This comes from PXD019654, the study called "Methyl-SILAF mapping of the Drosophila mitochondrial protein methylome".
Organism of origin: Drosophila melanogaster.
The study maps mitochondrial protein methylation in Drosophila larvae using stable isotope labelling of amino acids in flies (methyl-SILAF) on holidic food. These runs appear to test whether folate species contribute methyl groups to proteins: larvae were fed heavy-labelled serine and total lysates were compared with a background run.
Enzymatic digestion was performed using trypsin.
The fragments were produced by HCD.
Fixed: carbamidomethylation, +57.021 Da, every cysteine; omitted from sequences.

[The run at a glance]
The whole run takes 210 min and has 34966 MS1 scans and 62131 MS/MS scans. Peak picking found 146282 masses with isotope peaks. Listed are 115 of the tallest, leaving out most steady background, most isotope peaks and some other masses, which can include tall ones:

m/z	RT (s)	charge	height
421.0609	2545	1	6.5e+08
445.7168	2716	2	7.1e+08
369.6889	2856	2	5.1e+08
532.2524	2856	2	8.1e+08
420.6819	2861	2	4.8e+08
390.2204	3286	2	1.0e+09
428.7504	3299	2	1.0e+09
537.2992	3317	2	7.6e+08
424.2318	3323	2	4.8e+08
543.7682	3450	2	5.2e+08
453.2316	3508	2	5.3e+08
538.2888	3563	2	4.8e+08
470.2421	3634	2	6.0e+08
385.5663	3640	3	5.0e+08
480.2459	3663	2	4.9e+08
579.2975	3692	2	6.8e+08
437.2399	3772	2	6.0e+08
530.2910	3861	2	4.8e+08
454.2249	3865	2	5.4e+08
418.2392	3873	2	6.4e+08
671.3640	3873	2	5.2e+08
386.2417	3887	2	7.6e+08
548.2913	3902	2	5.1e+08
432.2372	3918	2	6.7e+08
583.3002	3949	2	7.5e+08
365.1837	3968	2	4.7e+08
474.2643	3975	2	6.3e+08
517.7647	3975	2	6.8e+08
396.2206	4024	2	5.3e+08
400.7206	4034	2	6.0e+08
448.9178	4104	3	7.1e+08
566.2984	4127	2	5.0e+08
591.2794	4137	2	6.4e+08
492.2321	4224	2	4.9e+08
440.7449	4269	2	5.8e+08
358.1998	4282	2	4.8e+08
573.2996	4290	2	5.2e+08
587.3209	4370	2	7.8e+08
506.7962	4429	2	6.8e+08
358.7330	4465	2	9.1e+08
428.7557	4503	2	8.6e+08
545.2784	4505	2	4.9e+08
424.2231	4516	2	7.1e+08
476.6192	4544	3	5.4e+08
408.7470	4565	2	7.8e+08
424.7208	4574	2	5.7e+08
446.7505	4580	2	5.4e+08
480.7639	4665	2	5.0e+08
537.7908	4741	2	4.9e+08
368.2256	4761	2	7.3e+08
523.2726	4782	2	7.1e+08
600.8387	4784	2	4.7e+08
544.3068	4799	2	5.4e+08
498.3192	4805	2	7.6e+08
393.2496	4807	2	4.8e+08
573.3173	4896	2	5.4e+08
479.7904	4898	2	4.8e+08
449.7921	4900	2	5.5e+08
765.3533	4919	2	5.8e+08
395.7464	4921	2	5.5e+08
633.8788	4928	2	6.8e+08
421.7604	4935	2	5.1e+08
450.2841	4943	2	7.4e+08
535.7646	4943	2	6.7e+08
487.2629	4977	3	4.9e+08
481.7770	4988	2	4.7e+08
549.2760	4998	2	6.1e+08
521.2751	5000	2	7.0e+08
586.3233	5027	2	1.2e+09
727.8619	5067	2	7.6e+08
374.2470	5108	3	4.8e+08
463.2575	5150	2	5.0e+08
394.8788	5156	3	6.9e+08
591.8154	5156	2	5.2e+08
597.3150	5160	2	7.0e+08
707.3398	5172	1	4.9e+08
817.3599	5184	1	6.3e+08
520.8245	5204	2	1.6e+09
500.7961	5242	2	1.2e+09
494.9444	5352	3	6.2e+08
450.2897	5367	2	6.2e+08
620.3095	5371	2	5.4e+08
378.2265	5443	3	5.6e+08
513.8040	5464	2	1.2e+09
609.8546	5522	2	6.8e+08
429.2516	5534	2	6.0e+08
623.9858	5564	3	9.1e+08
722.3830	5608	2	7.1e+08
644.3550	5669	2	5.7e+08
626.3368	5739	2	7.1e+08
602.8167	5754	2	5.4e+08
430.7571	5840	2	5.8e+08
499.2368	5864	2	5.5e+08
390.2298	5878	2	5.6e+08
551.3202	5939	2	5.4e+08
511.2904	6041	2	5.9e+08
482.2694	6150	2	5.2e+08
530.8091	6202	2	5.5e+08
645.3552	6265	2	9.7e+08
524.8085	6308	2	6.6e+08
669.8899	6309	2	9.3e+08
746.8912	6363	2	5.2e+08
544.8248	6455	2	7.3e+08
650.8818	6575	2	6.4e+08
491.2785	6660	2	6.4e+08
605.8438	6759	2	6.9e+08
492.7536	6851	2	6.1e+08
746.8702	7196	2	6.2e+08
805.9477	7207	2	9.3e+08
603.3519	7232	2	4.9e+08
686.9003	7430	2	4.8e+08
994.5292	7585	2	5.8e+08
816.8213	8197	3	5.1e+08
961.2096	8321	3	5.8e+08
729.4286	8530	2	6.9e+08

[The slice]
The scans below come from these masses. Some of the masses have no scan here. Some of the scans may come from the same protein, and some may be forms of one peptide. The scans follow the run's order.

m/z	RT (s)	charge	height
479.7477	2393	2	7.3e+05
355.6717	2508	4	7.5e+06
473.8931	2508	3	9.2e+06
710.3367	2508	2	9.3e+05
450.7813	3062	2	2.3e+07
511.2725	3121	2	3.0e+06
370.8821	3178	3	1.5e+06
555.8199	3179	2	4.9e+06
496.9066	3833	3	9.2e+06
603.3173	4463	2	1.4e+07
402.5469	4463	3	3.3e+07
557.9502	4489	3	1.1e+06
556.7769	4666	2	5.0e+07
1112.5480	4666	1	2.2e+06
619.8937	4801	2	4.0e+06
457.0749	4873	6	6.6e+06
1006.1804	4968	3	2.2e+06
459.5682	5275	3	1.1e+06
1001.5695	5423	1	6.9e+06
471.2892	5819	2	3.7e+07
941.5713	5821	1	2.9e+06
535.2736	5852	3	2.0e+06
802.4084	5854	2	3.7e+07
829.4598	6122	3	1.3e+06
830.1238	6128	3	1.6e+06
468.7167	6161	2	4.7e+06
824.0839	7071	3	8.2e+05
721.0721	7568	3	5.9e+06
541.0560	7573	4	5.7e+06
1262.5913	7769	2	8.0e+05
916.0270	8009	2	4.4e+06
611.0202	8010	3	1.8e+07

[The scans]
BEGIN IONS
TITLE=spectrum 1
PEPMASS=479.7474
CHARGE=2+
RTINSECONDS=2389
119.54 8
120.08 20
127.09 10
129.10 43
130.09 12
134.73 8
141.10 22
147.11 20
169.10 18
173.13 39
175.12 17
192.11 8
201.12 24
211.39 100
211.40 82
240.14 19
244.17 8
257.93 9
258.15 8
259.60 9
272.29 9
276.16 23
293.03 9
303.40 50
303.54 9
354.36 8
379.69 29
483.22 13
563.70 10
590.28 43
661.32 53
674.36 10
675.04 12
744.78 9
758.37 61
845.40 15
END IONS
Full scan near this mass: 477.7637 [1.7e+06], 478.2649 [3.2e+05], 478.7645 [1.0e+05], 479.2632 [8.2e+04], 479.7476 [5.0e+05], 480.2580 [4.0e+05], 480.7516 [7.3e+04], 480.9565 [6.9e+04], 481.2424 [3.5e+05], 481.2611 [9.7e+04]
Possible peptides:
- ISPAANEEK	99%
Protein: RT04435p (TwdlV, Q9VMZ8)
Peak labels: y1 +K = 147.11, y2 +E = 276.16, y5 +ANE = 590.28, y6 +A = 661.32, y7 +P = 758.37, y7++ = 379.69, y8 +S = 845.40, b2 +IS = 201.12, y1-H2O = 129.10, y1-NH3 = 130.09, y2-H2O = 258.15, a2 = 173.13, int PAA = 240.14, int PAANE = 483.22

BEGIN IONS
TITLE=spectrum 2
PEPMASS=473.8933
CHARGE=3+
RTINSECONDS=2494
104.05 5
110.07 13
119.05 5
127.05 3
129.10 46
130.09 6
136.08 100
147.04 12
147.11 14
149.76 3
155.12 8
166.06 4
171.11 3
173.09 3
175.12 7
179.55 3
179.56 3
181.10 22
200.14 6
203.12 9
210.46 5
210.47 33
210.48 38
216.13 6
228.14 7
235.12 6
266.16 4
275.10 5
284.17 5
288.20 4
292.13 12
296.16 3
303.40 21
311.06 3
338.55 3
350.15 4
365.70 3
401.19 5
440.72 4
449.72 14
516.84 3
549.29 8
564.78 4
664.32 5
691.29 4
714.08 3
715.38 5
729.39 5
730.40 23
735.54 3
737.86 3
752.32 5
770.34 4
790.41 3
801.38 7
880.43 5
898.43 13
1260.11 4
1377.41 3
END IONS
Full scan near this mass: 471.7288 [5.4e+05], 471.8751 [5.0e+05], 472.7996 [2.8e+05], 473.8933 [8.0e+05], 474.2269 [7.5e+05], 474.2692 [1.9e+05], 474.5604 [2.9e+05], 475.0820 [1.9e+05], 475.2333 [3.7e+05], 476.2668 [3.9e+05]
Possible peptides:
- YQVMPHDHQHK	99%
Protein: Multifunctional fusion protein (P5CDh1, Q8T3P0)
Peak labels: y1 +K = 147.11, y2 +H = 284.17, y4 +HQ = 549.29, y5 +D = 664.32, y6 +H = 801.38, y6++ = 401.19, y7 +P = 898.43, y7++ = 449.72, y9++ +VM = 564.78, b2 +YQ = 292.13, y1-H2O = 129.10, y1-NH3 = 130.09, y2-H2O = 266.16, y7-H2O = 880.43, y7-H2O++ = 440.72, b2-NH3 = 275.10, int PHD = 350.15, int PHDHQH = 752.32, M immonium = 104.05, H immonium = 110.07, Y immonium = 136.08

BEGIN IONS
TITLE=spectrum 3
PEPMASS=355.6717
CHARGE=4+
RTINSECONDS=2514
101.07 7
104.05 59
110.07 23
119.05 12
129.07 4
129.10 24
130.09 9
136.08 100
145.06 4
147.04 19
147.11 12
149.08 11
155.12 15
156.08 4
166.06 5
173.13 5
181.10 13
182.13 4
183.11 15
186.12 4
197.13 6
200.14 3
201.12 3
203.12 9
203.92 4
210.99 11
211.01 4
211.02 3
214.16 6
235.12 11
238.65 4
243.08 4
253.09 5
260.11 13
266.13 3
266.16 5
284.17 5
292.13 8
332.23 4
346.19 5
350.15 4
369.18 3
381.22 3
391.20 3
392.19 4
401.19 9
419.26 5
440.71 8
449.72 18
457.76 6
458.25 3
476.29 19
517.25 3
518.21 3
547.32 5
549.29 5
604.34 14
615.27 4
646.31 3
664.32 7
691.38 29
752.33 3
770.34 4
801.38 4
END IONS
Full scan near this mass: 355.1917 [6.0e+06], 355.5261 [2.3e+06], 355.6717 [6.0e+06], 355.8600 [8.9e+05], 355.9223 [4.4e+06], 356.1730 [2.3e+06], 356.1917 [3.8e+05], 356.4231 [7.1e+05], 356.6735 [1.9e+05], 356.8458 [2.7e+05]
The same neutral mass as scan 2, at another charge and at about the same time. Shared peaks include scan 2's b2, y1, y2, y4, y5, y6, y6++ and y7++.
Possible peptides:
- YQVMPHDHQHK	99%
Protein: Multifunctional fusion protein (P5CDh1, Q8T3P0)
Peak labels: y1 +K = 147.11, y2 +H = 284.17, y4 +HQ = 549.29, y5 +D = 664.32, y6 +H = 801.38, y6++ = 401.19, y7++ +P = 449.72, b2 +YQ = 292.13, b3 +V = 391.20, y1-H2O = 129.10, y1-NH3 = 130.09, y2-H2O = 266.16, y5-H2O = 646.31, y6-H2O++ = 392.19, y7-H2O++ = 440.71, int PH = 235.12, int HD = 253.09, int HQ = 266.13, int PHD = 350.15, int HDHQ = 518.21, int PHDHQ = 615.27, int PHDHQH = 752.33, Q immonium = 101.07, M immonium = 104.05, H immonium = 110.07, Y immonium = 136.08
Probable second peptide in the scan: MQISGAGSGKK [z=3] - b2 = 260.11, y3 = 332.23, y4 = 419.26, y5 = 476.29, b5 = 517.25, y6 = 547.32, y7 = 604.34, y8 = 691.38

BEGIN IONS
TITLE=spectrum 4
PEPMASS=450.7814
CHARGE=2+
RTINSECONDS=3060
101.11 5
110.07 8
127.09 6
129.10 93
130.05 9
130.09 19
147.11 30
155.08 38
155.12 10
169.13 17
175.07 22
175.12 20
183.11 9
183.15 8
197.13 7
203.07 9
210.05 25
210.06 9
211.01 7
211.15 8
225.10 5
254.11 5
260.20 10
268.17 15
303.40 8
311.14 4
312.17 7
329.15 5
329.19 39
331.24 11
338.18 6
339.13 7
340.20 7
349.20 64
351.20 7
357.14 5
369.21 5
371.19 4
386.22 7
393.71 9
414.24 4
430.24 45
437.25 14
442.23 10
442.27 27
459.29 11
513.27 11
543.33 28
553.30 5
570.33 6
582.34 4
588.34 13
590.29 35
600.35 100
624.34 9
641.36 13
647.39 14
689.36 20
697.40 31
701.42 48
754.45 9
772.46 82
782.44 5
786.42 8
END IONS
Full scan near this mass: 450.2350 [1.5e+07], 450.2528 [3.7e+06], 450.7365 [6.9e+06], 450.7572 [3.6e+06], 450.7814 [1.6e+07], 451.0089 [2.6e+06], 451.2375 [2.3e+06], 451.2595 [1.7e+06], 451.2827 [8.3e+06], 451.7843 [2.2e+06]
Possible peptides:
- KALEQALK	99%
Protein: Multifunctional fusion protein (P5CDh1, Q8T3P0)
Peak labels: y1 +K = 147.11, y2 +L = 260.20, y3 +A = 331.24, y4 +Q = 459.29, y5 +E = 588.34, y6 +L = 701.42, y7 +A = 772.46, b4 = 442.27, b5 +Q = 570.33, b6 +A = 641.36, b7 +L = 754.45, y1-H2O = 129.10, y1-NH3 = 130.09, b2-NH3 = 183.11, b5-NH3 = 553.30, b6-NH3 = 624.34, b7-NH3++ = 369.21, a1 = 101.11, int EQA-H2O = 311.14, int EQA = 329.15, int LEQ = 371.19, int ALEQ = 442.23
Probable second peptide in the scan: DSPGLTPGR [z=2] - y1 = 175.12, b2 = 203.07, y3 = 329.19, b4 = 357.14, y4 = 430.24, y5 = 543.33, y6 = 600.35, y7 = 697.40

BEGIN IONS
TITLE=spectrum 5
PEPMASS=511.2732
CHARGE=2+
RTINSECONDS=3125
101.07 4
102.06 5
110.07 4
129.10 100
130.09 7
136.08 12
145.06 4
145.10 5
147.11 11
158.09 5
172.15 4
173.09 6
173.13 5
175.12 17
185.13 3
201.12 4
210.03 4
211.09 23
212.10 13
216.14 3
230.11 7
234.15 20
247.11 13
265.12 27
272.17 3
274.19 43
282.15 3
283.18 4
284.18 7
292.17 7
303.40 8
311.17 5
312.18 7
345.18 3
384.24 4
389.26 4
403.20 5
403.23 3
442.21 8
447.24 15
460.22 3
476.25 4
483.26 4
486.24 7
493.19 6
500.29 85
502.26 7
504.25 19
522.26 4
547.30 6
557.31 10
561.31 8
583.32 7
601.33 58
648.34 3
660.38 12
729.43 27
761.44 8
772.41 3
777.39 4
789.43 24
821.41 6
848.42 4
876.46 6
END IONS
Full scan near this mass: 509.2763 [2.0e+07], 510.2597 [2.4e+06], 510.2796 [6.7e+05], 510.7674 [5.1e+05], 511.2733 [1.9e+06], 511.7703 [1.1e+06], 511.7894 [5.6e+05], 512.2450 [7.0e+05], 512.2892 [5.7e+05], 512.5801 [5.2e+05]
Possible peptides:
- EYKTPEVR	99%
Protein: Multifunctional fusion protein (P5CDh1, Q8T3P0)
Peak labels: y1 +R = 175.12, y2 +V = 274.19, y3 +E = 403.23, y4 +P = 500.29, y5 +T = 601.33, y6 +K = 729.43, b4 = 522.26, y1-NH3 = 158.09, y4-NH3 = 483.26, y5-H2O = 583.32, y5-H2O++ = 292.17, b3-H2O = 403.20, b4-H2O = 504.25, a1 = 102.06, a2 = 265.12, prec-H2O++ = 502.26, Y immonium = 136.08
Probable second peptide in the scan: RVQYLESK [z=2] - y1 = 147.11, y2 = 234.15, b3 = 384.24, b4 = 547.30, b5 = 660.38, b6 = 789.43, b7 = 876.46

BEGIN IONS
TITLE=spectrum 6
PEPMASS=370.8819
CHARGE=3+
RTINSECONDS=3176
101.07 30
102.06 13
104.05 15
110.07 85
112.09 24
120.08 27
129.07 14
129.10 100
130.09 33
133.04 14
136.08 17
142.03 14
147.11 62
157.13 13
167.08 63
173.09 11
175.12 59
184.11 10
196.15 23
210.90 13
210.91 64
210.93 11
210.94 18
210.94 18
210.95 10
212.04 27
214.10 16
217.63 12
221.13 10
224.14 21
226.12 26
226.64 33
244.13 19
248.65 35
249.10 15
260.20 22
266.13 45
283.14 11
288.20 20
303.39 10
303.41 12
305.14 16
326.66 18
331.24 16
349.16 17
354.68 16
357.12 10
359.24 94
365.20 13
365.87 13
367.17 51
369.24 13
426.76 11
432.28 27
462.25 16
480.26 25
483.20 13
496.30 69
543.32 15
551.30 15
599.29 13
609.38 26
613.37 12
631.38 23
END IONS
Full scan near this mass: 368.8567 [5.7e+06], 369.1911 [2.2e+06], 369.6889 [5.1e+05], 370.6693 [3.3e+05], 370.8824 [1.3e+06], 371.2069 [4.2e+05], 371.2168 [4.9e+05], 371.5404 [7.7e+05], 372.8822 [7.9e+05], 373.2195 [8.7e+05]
Possible peptides:
- HQTIAQTAIK	99%
Protein: RE54691p (Dmel\CG3803, Q9W1F5)
Peak labels: y1 +K = 147.11, y2 +I = 260.20, y3 +A = 331.24, y4 +T = 432.28, y6 +AQ = 631.38, b2 +HQ = 266.13, b3 +T = 367.17, b4 +I = 480.26, b5 +A = 551.30, y1-H2O = 129.10, y1-NH3 = 130.09, y5-NH3 = 543.32, y6-H2O = 613.37, b2-NH3 = 249.10, b3-H2O = 349.16, b4-H2O = 462.25, prec-NH3+++ = 365.20, Q immonium = 101.07, H immonium = 110.07

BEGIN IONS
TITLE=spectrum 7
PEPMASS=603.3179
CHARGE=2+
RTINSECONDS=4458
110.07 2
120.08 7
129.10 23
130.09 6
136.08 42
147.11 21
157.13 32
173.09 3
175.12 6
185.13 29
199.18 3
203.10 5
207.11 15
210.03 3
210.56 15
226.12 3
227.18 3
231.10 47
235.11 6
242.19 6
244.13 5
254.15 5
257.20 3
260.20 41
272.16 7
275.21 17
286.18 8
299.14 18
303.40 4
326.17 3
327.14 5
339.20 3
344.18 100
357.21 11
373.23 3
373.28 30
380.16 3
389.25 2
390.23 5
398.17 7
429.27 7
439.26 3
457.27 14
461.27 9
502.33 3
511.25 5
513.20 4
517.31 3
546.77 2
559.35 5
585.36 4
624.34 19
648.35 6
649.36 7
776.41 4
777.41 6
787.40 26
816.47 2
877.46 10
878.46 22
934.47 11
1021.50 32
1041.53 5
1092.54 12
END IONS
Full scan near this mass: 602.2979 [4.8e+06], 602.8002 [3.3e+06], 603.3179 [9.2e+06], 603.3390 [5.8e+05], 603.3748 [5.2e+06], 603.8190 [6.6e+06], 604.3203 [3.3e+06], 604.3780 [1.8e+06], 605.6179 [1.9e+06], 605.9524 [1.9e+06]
Possible peptides:
- LASFYYADKK	99%
Protein: Multifunctional fusion protein (P5CDh1, Q8T3P0)
Peak labels: y1 +K = 147.11, y2 +K = 275.21, y3 +D = 390.23, y4 +A = 461.27, y5 +Y = 624.34, y6 +Y = 787.40, y7 +F = 934.47, y8 +S = 1021.50, y8++ = 511.25, y9 +A = 1092.54, y9++ = 546.77, b2 +LA = 185.13, b3 +S = 272.16, y1-H2O = 129.10, y1-NH3 = 130.09, y2-H2O = 257.20, b3-H2O = 254.15, a2 = 157.13, int SFY-H2O = 380.16, int SFY = 398.17, int YYAD = 513.20, F immonium = 120.08, Y immonium = 136.08
Probable second peptide in the scan: YYTQMQTIR [z=2] - y1 = 175.12, b2 = 327.14, y3 = 389.25, y4 = 517.31, y5 = 648.35, y6 = 776.41, y7 = 877.46

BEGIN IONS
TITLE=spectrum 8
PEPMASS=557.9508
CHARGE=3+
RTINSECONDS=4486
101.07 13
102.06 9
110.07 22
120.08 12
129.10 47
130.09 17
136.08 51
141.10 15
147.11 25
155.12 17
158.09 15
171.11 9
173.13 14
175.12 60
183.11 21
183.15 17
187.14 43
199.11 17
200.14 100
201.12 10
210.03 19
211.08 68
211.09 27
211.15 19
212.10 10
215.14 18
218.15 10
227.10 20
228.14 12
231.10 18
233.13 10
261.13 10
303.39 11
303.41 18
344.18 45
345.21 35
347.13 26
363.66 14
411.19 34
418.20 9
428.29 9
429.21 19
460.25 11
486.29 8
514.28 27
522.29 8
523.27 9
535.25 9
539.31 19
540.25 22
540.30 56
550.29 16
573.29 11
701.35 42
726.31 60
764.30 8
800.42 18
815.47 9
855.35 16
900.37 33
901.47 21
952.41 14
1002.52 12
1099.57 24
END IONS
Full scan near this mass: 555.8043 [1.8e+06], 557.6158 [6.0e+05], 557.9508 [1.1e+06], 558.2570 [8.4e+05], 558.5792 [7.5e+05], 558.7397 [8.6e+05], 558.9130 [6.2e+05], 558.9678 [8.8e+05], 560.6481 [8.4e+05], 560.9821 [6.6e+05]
Possible peptides:
- NITENPTTVQFNHR picked at isotope +1	99%
Protein: RE54691p (Dmel\CG3803, Q9W1F5)
Peak labels: y1 +R = 175.12, y4 +FNH = 573.29, y5 +Q = 701.35, y6 +V = 800.42, y7 +T = 901.47, y8 +T = 1002.52, y9 +P = 1099.57, y9++ = 550.29, b2 +NI = 228.14, y1-NH3 = 158.09, a2 = 200.14, int ITE = 344.18, Q immonium = 101.07, E immonium = 102.06, H immonium = 110.07, F immonium = 120.08

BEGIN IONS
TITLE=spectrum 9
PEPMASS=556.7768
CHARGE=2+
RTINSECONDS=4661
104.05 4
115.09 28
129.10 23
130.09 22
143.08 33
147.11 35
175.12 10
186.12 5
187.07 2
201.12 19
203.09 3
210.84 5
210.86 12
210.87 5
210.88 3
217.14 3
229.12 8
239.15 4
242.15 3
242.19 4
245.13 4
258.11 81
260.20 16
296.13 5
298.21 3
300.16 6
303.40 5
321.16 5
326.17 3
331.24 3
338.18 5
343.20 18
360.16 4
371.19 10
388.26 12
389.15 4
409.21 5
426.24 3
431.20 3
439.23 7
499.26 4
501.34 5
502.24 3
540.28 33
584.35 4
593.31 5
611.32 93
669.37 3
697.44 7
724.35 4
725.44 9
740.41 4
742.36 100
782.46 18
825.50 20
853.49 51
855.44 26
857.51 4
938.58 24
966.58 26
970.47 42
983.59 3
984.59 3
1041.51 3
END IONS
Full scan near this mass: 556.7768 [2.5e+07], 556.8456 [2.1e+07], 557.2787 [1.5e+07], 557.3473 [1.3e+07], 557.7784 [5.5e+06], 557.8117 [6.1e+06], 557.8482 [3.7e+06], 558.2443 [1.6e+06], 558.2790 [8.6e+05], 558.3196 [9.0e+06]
Possible peptides:
- AADLMATTYR	99%
Protein: Multifunctional fusion protein (P5CDh1, Q8T3P0)
Peak labels: y1 +R = 175.12, y2 +Y = 338.18, y3 +T = 439.23, y4 +T = 540.28, y5 +A = 611.32, y6 +M = 742.36, y7 +L = 855.44, y8 +D = 970.47, y9 +A = 1041.51, b2 +AA = 143.08, b3 +D = 258.11, b4 +L = 371.19, b5 +M = 502.24, y2-NH3 = 321.16, y5-H2O = 593.31, y6-H2O = 724.35, a2 = 115.09, a4 = 343.20, int AD = 187.07, int DL-CO = 201.12, int MA = 203.09, int LM-CO = 217.14, int DL = 229.12, int LM = 245.13, int ADL = 300.16, int DLM = 360.16, int ADLM = 431.20, M immonium = 104.05
Probable second peptide in the scan: VRDQIIGALK [z=2] - y1 = 147.11, y2 = 260.20, y3 = 331.24, y4 = 388.26, b4 = 499.26, y5 = 501.34, b6 = 725.44, b7 = 782.46, b8 = 853.49, y8 = 857.51, b9 = 966.58

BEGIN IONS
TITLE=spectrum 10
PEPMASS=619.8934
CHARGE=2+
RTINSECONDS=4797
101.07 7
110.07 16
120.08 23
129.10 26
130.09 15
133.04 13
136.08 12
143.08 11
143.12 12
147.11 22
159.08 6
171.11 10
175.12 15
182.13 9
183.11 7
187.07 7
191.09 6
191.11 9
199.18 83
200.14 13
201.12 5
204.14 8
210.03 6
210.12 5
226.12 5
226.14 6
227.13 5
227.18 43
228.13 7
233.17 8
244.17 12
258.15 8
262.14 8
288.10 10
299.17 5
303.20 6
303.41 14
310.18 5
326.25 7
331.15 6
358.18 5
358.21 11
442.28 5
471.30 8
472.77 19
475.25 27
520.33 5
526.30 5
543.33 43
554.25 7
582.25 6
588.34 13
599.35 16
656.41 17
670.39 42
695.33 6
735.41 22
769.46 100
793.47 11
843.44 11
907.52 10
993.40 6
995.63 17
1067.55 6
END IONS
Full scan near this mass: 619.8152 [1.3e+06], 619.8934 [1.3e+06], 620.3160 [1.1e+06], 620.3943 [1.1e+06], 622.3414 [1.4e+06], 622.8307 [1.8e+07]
Possible peptides: none found

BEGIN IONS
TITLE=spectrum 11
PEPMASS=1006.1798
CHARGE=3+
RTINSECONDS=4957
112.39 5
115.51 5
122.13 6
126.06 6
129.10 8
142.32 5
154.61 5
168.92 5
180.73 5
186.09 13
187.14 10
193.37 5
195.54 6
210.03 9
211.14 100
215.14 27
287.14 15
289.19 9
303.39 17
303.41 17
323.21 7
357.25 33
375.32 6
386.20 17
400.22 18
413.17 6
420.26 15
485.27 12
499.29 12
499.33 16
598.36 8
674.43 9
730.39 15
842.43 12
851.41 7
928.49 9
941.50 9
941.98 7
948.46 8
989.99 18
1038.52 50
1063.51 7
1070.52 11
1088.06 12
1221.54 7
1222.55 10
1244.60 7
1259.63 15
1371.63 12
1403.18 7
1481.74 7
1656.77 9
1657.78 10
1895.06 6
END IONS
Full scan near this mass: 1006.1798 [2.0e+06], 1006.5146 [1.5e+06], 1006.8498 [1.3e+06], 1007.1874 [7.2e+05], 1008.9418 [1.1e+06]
Possible peptides:
- ITGQVVEDVPPPKPAEDQSTDQADAAPIK	90%
Protein: Isoform A of Lon protease homolog, mitochondrial (Lon, Q7KUT2-2)
Peak labels: y3 +PIK = 357.25, y5 +AA = 499.33, y9 = 928.49, y12 +QST = 1244.60, y16 = 1656.77, y19++ +PPK = 989.99, y20++ +P = 1038.52, y21++ +V = 1088.06, y24++ +VED = 1259.63, b2 +IT = 215.14, b4 +GQ = 400.22, b5 +V = 499.29, b6 +V = 598.36, b8 +ED = 842.43, b9 +V = 941.50, y1-H2O = 129.10, b18-H2O++ = 941.98, a2 = 187.14, int TGQ = 287.14, int PPK = 323.21, int TGQV = 386.20, int PAED = 413.17, int PPPK = 420.26, y16 13C = 1657.78

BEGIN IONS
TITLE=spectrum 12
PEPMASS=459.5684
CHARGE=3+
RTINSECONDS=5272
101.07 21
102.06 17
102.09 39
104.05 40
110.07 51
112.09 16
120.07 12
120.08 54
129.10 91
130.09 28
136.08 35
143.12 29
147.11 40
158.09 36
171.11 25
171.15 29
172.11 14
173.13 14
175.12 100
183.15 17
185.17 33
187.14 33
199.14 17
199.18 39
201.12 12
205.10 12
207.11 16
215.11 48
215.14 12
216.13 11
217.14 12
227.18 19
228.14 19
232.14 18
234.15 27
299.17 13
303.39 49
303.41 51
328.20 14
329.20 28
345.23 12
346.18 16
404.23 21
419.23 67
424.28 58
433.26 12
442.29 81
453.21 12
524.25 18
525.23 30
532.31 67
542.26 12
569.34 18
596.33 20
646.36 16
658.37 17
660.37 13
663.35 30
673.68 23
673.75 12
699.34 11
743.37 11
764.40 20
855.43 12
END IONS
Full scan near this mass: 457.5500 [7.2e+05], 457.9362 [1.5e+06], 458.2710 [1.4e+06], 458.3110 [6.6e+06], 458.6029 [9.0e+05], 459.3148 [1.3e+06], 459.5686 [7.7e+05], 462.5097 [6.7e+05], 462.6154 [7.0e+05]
Possible peptides:
- QDLNAATMLGQSK	99%
Protein: Multifunctional fusion protein (P5CDh1, Q8T3P0)
Peak labels: y1 +K = 147.11, y2 +S = 234.15, y4 +GQ = 419.23, y5 +L = 532.31, y6 +M = 663.35, y7 +T = 764.40, b5 = 542.26, y1-H2O = 129.10, y1-NH3 = 130.09, y2-H2O = 216.13, b4-H2O = 453.21, b5-H2O = 524.25, b5-NH3 = 525.23, a1 = 101.07, int LNA = 299.17, int TML = 346.18, M immonium = 104.05

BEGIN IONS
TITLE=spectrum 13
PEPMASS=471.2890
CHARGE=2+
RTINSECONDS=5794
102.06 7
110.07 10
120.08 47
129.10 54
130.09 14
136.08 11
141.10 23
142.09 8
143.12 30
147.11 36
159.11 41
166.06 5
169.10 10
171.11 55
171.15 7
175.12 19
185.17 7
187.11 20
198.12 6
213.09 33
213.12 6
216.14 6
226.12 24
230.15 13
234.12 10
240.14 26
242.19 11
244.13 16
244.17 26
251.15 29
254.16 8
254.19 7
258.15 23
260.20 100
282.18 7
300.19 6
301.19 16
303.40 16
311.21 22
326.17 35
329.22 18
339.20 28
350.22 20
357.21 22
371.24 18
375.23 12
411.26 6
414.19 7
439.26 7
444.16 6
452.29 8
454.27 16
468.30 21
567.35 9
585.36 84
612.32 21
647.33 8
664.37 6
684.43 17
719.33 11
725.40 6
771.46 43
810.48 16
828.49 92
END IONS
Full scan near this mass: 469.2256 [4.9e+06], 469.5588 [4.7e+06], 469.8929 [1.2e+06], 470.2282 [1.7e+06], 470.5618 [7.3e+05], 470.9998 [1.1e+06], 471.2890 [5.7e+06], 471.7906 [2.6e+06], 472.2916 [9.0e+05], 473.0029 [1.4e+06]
Possible peptides:
- LGSVIPDLK	99%
Protein: Multifunctional fusion protein (P5CDh1, Q8T3P0)
Peak labels: y1 +K = 147.11, y2 +L = 260.20, y3 +D = 375.23, y5 +IP = 585.36, y6 +V = 684.43, y7 +S = 771.46, y8 +G = 828.49, b2 +LG = 171.11, b3 +S = 258.15, b4 +V = 357.21, b6 +IP = 567.35, y1-H2O = 129.10, y1-NH3 = 130.09, y2-H2O = 242.19, y4-H2O = 454.27, y8-H2O = 810.48, b3-H2O = 240.14, b4-H2O = 339.20, b5-H2O = 452.29, b7-H2O = 664.37, a2 = 143.12, a3 = 230.15, a4 = 329.22, int SV-CO = 159.11, int SV-H2O = 169.10, int SV = 187.11, int PD = 213.09, int GSV-H2O = 226.12, int GSV = 244.13, int SVI-H2O = 282.18, int SVI = 300.19, int IPD = 326.17, int IPDL = 439.26

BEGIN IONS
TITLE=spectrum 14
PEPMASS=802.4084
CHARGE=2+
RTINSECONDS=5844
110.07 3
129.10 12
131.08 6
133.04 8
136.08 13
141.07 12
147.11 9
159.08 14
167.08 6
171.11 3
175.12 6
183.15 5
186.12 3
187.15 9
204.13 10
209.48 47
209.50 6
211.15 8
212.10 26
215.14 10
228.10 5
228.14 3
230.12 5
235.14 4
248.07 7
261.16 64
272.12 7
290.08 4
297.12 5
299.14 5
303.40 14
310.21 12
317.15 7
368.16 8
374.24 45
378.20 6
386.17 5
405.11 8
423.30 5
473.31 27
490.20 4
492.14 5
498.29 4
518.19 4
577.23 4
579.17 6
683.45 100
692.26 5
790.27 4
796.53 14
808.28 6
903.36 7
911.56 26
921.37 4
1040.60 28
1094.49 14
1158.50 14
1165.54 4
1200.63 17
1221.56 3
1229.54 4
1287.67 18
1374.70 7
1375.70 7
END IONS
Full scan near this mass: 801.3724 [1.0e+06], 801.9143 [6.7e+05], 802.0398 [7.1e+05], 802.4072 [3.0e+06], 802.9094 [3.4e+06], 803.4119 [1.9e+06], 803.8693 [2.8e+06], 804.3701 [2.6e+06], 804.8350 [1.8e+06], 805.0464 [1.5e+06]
Possible peptides:
- GTASSCEDIPIVIGGK	99%
Protein: Multifunctional fusion protein (P5CDh1, Q8T3P0)
Peak labels: y1 +K = 147.11, y2 +G = 204.13, y3 +G = 261.16, y4 +I = 374.24, y5 +V = 473.31, y7 +PI = 683.45, y8 +I = 796.53, y9 +D = 911.56, y10 +E = 1040.60, y11 +C = 1200.63, y12 +S = 1287.67, y13 +S = 1374.70, b2 +GT = 159.08, b3 +A = 230.12, b4 +S = 317.15, b8 = 808.28, b9 +I = 921.37, y1-H2O = 129.10, y2-H2O = 186.12, b2-H2O = 141.07, b3-H2O = 212.10, b4-H2O = 299.14, b5-H2O = 386.17, b8-H2O = 790.27, b9-H2O = 903.36, a2 = 131.08, int IG = 171.11, int IP-CO = 183.15, int IP = 211.15, int IGG = 228.14, int SC = 248.07, int CE = 290.08, int PIV = 310.21, int CED = 405.11, int IPIV = 423.30, int SCED = 492.14, int CEDI = 518.19, C(cam) immonium = 133.04, y13 13C = 1375.70

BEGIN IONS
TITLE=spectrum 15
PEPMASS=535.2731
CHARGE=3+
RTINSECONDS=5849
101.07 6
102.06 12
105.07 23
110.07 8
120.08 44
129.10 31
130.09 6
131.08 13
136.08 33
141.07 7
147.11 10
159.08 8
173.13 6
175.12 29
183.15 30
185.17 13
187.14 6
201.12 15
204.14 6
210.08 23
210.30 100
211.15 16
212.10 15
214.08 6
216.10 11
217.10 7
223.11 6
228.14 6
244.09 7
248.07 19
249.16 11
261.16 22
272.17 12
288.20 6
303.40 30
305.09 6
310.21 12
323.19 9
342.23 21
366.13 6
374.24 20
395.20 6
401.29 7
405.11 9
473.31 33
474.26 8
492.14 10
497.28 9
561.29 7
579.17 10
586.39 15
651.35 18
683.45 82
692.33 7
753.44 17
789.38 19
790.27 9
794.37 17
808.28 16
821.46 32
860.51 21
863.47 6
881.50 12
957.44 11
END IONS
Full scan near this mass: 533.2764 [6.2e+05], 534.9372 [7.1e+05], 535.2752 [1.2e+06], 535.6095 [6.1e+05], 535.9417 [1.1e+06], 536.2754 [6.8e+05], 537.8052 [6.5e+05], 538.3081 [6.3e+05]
Same neutral mass as scan 14, in a different charge state and at about the same time. The peaks in common include scan 14's b2, b8, y1, y2, y3, y4, y5 and y7.
Possible peptides:
- GTASSCEDIPIVIGGK	99%
Protein: Multifunctional fusion protein (P5CDh1, Q8T3P0)
Peak labels: y1 +K = 147.11, y2 +G = 204.14, y3 +G = 261.16, y3++ = 131.08, y4 +I = 374.24, y5 +V = 473.31, y6 +I = 586.39, y7 +P = 683.45, y7++ = 342.23, b2 +GT = 159.08, b8 = 808.28, y1-H2O = 129.10, y1-NH3 = 130.09, b2-H2O = 141.07, b3-H2O = 212.10, b8-H2O = 790.27, int IGG = 228.14, int PIV = 310.21, int CED = 405.11, int SCED = 492.14, E immonium = 102.06

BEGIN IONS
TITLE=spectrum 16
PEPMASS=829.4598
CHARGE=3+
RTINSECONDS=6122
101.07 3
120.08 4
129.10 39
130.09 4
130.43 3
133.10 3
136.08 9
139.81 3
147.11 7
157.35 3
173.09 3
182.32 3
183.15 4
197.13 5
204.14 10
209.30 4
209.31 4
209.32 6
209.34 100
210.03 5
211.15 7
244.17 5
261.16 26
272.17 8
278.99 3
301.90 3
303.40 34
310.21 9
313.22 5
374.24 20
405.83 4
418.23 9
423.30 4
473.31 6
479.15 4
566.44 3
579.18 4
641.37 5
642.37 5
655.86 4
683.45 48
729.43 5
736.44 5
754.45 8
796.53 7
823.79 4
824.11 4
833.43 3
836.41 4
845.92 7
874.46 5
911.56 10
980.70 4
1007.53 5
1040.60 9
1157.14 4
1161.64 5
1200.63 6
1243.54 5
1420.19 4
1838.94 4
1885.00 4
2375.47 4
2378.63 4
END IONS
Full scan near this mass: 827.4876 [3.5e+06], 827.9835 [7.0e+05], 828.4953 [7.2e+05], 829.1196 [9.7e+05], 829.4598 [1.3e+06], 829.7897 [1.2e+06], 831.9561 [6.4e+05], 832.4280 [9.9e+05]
Possible peptides:
- KALEQALKGTASSCEDIPIVIGGK picked at isotope +1	90%
Protein: Multifunctional fusion protein (P5CDh1, Q8T3P0)
Peak labels: y1 +K = 147.11, y2 +G = 204.14, y3 +G = 261.16, y4 +I = 374.24, y5 +V = 473.31, y7 +PI = 683.45, y8 +I = 796.53, y9 +D = 911.56, y11 +CE = 1200.63, b3 +KAL = 313.22, b6 +EQA = 641.37, b7 +L = 754.45, y1-H2O = 129.10, y1-NH3 = 130.09, b7-H2O = 736.44, b16-H2O++ = 836.41, int PIV = 310.21, int IPIV = 423.30, Q immonium = 101.07, b6 13C = 642.37

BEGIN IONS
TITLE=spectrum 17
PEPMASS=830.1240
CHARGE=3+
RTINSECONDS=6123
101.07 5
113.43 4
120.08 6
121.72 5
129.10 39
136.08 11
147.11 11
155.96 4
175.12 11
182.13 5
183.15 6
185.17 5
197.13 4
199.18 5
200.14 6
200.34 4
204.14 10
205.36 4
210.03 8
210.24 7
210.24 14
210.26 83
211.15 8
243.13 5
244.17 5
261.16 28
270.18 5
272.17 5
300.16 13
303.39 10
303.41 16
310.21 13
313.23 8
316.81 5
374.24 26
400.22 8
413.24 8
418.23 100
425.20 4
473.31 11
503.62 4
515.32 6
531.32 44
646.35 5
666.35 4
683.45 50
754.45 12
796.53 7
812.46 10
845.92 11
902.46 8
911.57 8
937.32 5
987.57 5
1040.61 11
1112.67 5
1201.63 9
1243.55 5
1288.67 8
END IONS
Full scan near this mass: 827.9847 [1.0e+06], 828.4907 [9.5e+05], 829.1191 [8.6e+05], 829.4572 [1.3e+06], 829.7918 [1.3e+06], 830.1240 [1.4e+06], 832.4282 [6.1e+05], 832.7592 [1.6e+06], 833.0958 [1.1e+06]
Possible peptides:
- KALEQALKGTASSCEDIPIVIGGK picked at isotope +3	99%
Protein: Multifunctional fusion protein (P5CDh1, Q8T3P0)
Peak labels: y1 +K = 147.11, y2 +G = 204.14, y3 +G = 261.16, y4 +I = 374.24, y5 +V = 473.31, y7 +PI = 683.45, y8 +I = 796.53, y9 +D = 911.57, b2 +KA = 200.14, b3 +L = 313.23, b7 = 754.45, b10 +KGT = 1040.61, y1-H2O = 129.10, b2-H2O = 182.13, int VIG = 270.18, int PIV = 310.21, Q immonium = 101.07

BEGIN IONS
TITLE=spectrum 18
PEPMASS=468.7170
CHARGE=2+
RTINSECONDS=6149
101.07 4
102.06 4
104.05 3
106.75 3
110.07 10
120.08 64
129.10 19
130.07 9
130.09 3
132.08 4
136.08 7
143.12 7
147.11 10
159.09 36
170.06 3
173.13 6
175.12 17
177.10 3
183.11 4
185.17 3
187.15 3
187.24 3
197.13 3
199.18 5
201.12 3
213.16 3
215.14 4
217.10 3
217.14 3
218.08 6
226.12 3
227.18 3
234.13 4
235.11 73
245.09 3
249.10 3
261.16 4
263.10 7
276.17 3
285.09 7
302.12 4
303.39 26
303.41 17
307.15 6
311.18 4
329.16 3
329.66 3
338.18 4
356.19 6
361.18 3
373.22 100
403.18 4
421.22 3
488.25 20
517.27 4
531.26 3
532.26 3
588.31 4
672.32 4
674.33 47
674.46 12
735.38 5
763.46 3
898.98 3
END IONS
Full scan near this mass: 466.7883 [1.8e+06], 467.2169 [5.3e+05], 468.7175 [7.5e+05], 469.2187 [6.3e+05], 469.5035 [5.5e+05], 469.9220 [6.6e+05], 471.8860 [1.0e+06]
Possible peptides: no confident match

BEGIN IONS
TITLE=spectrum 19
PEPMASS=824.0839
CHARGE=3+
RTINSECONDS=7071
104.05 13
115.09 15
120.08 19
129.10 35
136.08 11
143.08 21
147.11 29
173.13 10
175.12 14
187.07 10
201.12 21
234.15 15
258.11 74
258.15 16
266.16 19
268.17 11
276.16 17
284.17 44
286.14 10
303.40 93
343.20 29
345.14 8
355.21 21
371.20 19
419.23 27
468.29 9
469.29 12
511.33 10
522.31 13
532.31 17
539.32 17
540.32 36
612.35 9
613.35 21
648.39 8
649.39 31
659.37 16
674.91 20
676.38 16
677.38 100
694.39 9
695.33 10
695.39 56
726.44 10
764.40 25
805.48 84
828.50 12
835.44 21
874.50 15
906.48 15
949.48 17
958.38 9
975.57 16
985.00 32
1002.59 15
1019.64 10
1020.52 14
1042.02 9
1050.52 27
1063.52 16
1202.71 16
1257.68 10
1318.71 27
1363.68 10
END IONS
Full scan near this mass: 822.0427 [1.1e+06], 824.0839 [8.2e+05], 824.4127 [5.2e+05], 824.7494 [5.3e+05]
Relative to scan 12, the neutral mass is about 1093.55 Da heavier. The peaks in common include that scan's y1, y2, y4, y5 and y7.
Possible peptides:
- AADLMATTYRQDLNAATMLGQSK	90%
Protein: Multifunctional fusion protein (P5CDh1, Q8T3P0)
Peak labels: y1 +K = 147.11, y2 +S = 234.15, y4 +GQ = 419.23, y5 +L = 532.31, y7 +TM = 764.40, y8 +A = 835.44, y9 +A = 906.48, y10 +N = 1020.52, y17++ = 949.48, y18++ +A = 985.00, y19++ +M = 1050.52, b2 +AA = 143.08, b3 +D = 258.11, b4 +L = 371.20, y1-H2O = 129.10, y5-NH3++ = 258.15, a2 = 115.09, a4 = 343.20, M immonium = 104.05, Y immonium = 136.08

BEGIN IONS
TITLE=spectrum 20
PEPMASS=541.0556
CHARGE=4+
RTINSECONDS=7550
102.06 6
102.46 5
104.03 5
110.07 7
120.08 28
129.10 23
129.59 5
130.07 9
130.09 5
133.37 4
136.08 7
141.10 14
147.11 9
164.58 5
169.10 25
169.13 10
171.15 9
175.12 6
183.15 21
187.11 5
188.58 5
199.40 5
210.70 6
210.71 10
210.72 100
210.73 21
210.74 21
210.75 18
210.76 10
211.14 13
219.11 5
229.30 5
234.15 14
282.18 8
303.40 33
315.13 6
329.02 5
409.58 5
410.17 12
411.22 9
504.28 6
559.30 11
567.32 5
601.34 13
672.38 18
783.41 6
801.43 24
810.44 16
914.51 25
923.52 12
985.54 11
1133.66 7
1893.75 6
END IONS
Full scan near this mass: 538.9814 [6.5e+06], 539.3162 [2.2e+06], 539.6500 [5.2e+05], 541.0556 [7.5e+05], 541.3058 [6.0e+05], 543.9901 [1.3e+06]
Possible peptides:
- LKDFPIANEPILGYLKDSK	90%
Protein: Multifunctional fusion protein (P5CDh1, Q8T3P0)
Peak labels: y1 +K = 147.11, y2 +S = 234.15, y7 = 810.44, y8 +L = 923.52, y10 +PI = 1133.66, b4 = 504.28, b5 +P = 601.34, y1-H2O = 129.10, y1-NH3 = 130.09, E immonium = 102.06, F immonium = 120.08, Y immonium = 136.08

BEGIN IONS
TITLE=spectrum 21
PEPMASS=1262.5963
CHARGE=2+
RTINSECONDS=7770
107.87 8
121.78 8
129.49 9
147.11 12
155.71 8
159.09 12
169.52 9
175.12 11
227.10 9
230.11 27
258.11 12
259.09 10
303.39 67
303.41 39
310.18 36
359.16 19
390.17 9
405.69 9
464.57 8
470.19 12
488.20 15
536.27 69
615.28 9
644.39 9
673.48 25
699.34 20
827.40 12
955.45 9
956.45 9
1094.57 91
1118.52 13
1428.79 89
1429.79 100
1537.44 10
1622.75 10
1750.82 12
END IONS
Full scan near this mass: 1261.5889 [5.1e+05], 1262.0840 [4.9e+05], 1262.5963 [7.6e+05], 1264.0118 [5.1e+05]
Possible peptides:
- TQEEWVQEFNLYQQYPEYK picked at isotope +2	65%
- TQEEWVQEFN(deam)LYQQYPEYK picked at isotope +1	30%
Either deamidation, or the instrument picked a heavier isotope.
Protein: RE54691p (Dmel\CG3803, Q9W1F5)
Peak labels for the first candidate: y1 +K = 147.11, y2 +Y = 310.18, y4 +PE = 536.27, y5 +Y = 699.34, y6 +Q = 827.40, y7 +Q = 955.45, y8 +Y = 1118.52, b2 +TQ = 230.11, b3 +E = 359.16, b4 +E = 488.20, b4-H2O = 470.19, int YPE = 390.17, W immonium = 159.09, y7 13C = 956.45

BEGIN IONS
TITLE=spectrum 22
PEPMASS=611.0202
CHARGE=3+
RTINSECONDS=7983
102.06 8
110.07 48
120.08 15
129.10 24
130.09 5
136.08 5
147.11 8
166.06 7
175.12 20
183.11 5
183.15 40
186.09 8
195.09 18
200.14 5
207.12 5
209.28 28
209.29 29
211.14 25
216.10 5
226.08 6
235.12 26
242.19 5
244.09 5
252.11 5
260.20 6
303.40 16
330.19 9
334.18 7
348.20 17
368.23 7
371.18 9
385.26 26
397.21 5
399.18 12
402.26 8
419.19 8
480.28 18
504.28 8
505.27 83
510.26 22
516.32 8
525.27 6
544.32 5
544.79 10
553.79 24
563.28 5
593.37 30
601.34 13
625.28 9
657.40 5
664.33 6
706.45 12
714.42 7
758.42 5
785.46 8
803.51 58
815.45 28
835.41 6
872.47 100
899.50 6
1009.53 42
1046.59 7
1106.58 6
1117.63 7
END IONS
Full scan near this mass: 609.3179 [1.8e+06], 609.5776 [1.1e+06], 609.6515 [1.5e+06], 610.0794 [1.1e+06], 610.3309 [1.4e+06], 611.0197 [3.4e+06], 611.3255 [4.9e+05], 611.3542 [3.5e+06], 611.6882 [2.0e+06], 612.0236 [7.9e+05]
Against scan 20, this peptide measures about 330.15 Da lighter. Shared peaks include scan 20's b4, b5 and y1. Shifted by that mass: that scan's y7 to 480.28 (y4 here), y8 to 593.37 (y5 here), y10 to 803.51 (y7 here).
Possible peptides:
- LKDFPIANEPILGYLK	99%
Protein: Multifunctional fusion protein (P5CDh1, Q8T3P0)
Peak labels: y1 +K = 147.11, y2 +L = 260.20, y4 +GY = 480.28, y5 +L = 593.37, y6 +I = 706.45, y7 +P = 803.51, y7++ = 402.26, y9 +NE = 1046.59, y10 +A = 1117.63, b2 +LK = 242.19, b4 +DF = 504.28, b5 +P = 601.34, b6 +I = 714.42, b7 +A = 785.46, b8 +N = 899.50, y1-H2O = 129.10, y1-NH3 = 130.09, int LGY = 334.18, int PIANE = 525.27, int PILGY = 544.32, int PILGYL = 657.40, E immonium = 102.06, F immonium = 120.08, Y immonium = 136.08

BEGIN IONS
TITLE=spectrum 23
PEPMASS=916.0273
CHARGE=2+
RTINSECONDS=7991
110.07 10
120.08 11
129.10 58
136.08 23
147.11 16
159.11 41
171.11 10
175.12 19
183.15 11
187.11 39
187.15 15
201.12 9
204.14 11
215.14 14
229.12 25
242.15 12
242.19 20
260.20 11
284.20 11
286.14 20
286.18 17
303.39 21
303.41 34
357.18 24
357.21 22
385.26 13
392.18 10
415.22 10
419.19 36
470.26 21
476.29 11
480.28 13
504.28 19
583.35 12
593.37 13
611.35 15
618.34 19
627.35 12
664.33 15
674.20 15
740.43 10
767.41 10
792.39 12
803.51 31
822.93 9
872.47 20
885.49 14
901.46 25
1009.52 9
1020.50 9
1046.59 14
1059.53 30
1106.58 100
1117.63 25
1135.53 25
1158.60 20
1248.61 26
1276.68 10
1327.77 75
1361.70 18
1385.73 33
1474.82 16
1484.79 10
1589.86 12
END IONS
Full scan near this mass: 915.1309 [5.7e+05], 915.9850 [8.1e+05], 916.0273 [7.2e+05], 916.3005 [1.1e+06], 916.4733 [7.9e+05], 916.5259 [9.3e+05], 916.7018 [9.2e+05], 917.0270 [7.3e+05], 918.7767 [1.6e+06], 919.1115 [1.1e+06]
The same neutral mass as scan 22, at another charge and at about the same time. The peaks in common include that scan's b4, y1, y2, y4, y5, y7, y9 and y10.
Possible peptides:
- LKDFPIANEPILGYLK	99%
Protein: Multifunctional fusion protein (P5CDh1, Q8T3P0)
Peak labels: y1 +K = 147.11, y2 +L = 260.20, y4 +GY = 480.28, y5 +L = 593.37, y7 +PI = 803.51, y9 +NE = 1046.59, y10 +A = 1117.63, y12 +PI = 1327.77, y14 +DF = 1589.86, b2 +LK = 242.19, b3 +D = 357.21, b4 +F = 504.28, y1-H2O = 129.10, a4 = 476.29, int ILG = 284.20, F immonium = 120.08, Y immonium = 136.08

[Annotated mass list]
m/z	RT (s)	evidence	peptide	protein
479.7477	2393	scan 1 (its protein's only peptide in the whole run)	ISPAANEEK	TwdlV (rests on one peptide)
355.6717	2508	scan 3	YQVMPHDHQHK	P5CDh1
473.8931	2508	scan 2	YQVMPHDHQHK	P5CDh1
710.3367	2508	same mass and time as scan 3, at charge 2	YQVMPHDHQHK	P5CDh1
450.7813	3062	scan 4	KALEQALK	P5CDh1
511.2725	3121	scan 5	EYKTPEVR	P5CDh1
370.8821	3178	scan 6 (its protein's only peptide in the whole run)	HQTIAQTAIK	RE54691p (Q9W1F5) (rests on one peptide)
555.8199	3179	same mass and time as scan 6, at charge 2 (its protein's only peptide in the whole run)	HQTIAQTAIK	RE54691p (Q9W1F5) (rests on one peptide)
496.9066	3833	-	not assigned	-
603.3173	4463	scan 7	LASFYYADKK	P5CDh1
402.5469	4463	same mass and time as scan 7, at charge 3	LASFYYADKK	P5CDh1
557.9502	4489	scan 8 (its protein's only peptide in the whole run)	NITENPTTVQFNHR picked at isotope +1	RE54691p (Q9W1F5) (rests on one peptide)
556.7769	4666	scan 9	AADLMATTYR	P5CDh1
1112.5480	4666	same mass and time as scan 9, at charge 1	AADLMATTYR	P5CDh1
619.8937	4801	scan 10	not assigned	-
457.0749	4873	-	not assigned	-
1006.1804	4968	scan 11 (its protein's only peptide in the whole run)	ITGQVVEDVPPPKPAEDQSTDQADAAPIK	Lon (rests on one peptide)
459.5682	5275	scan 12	QDLNAATMLGQSK	P5CDh1
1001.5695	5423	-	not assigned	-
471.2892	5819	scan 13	LGSVIPDLK	P5CDh1
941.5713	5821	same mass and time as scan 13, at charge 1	LGSVIPDLK	P5CDh1
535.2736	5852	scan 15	GTASSCEDIPIVIGGK	P5CDh1
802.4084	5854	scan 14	GTASSCEDIPIVIGGK	P5CDh1
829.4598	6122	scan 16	KALEQALKGTASSCEDIPIVIGGK picked at isotope +1	P5CDh1
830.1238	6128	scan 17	KALEQALKGTASSCEDIPIVIGGK picked at isotope +3	P5CDh1
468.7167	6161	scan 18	not assigned	-
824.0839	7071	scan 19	AADLMATTYRQDLNAATMLGQSK	P5CDh1
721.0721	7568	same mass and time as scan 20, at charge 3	LKDFPIANEPILGYLKDSK	P5CDh1
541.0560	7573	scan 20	LKDFPIANEPILGYLKDSK	P5CDh1
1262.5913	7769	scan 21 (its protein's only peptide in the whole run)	TQEEWVQEFNLYQQYPEYK picked at isotope +2 (uncertain)	RE54691p (Q9W1F5) (rests on one peptide)
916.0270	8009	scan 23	LKDFPIANEPILGYLK	P5CDh1
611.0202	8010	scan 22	LKDFPIANEPILGYLK	P5CDh1

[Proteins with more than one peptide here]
- Scans 2, 3, 4, 5, 7, 9, 12, 13, 14, 15, 16, 17, 19, 20, 22 and 23: 12 peptides of Multifunctional fusion protein (P5CDh1, Q8T3P0). These scans cover residues 27-54, 57-109 and 140-162 of its 574 residues.
- Scans 6, 8 and 21: 3 peptides of RE54691p (Dmel\CG3803, Q9W1F5). These scans cover residues 22-31, 91-109 and 294-307 of its 393 residues.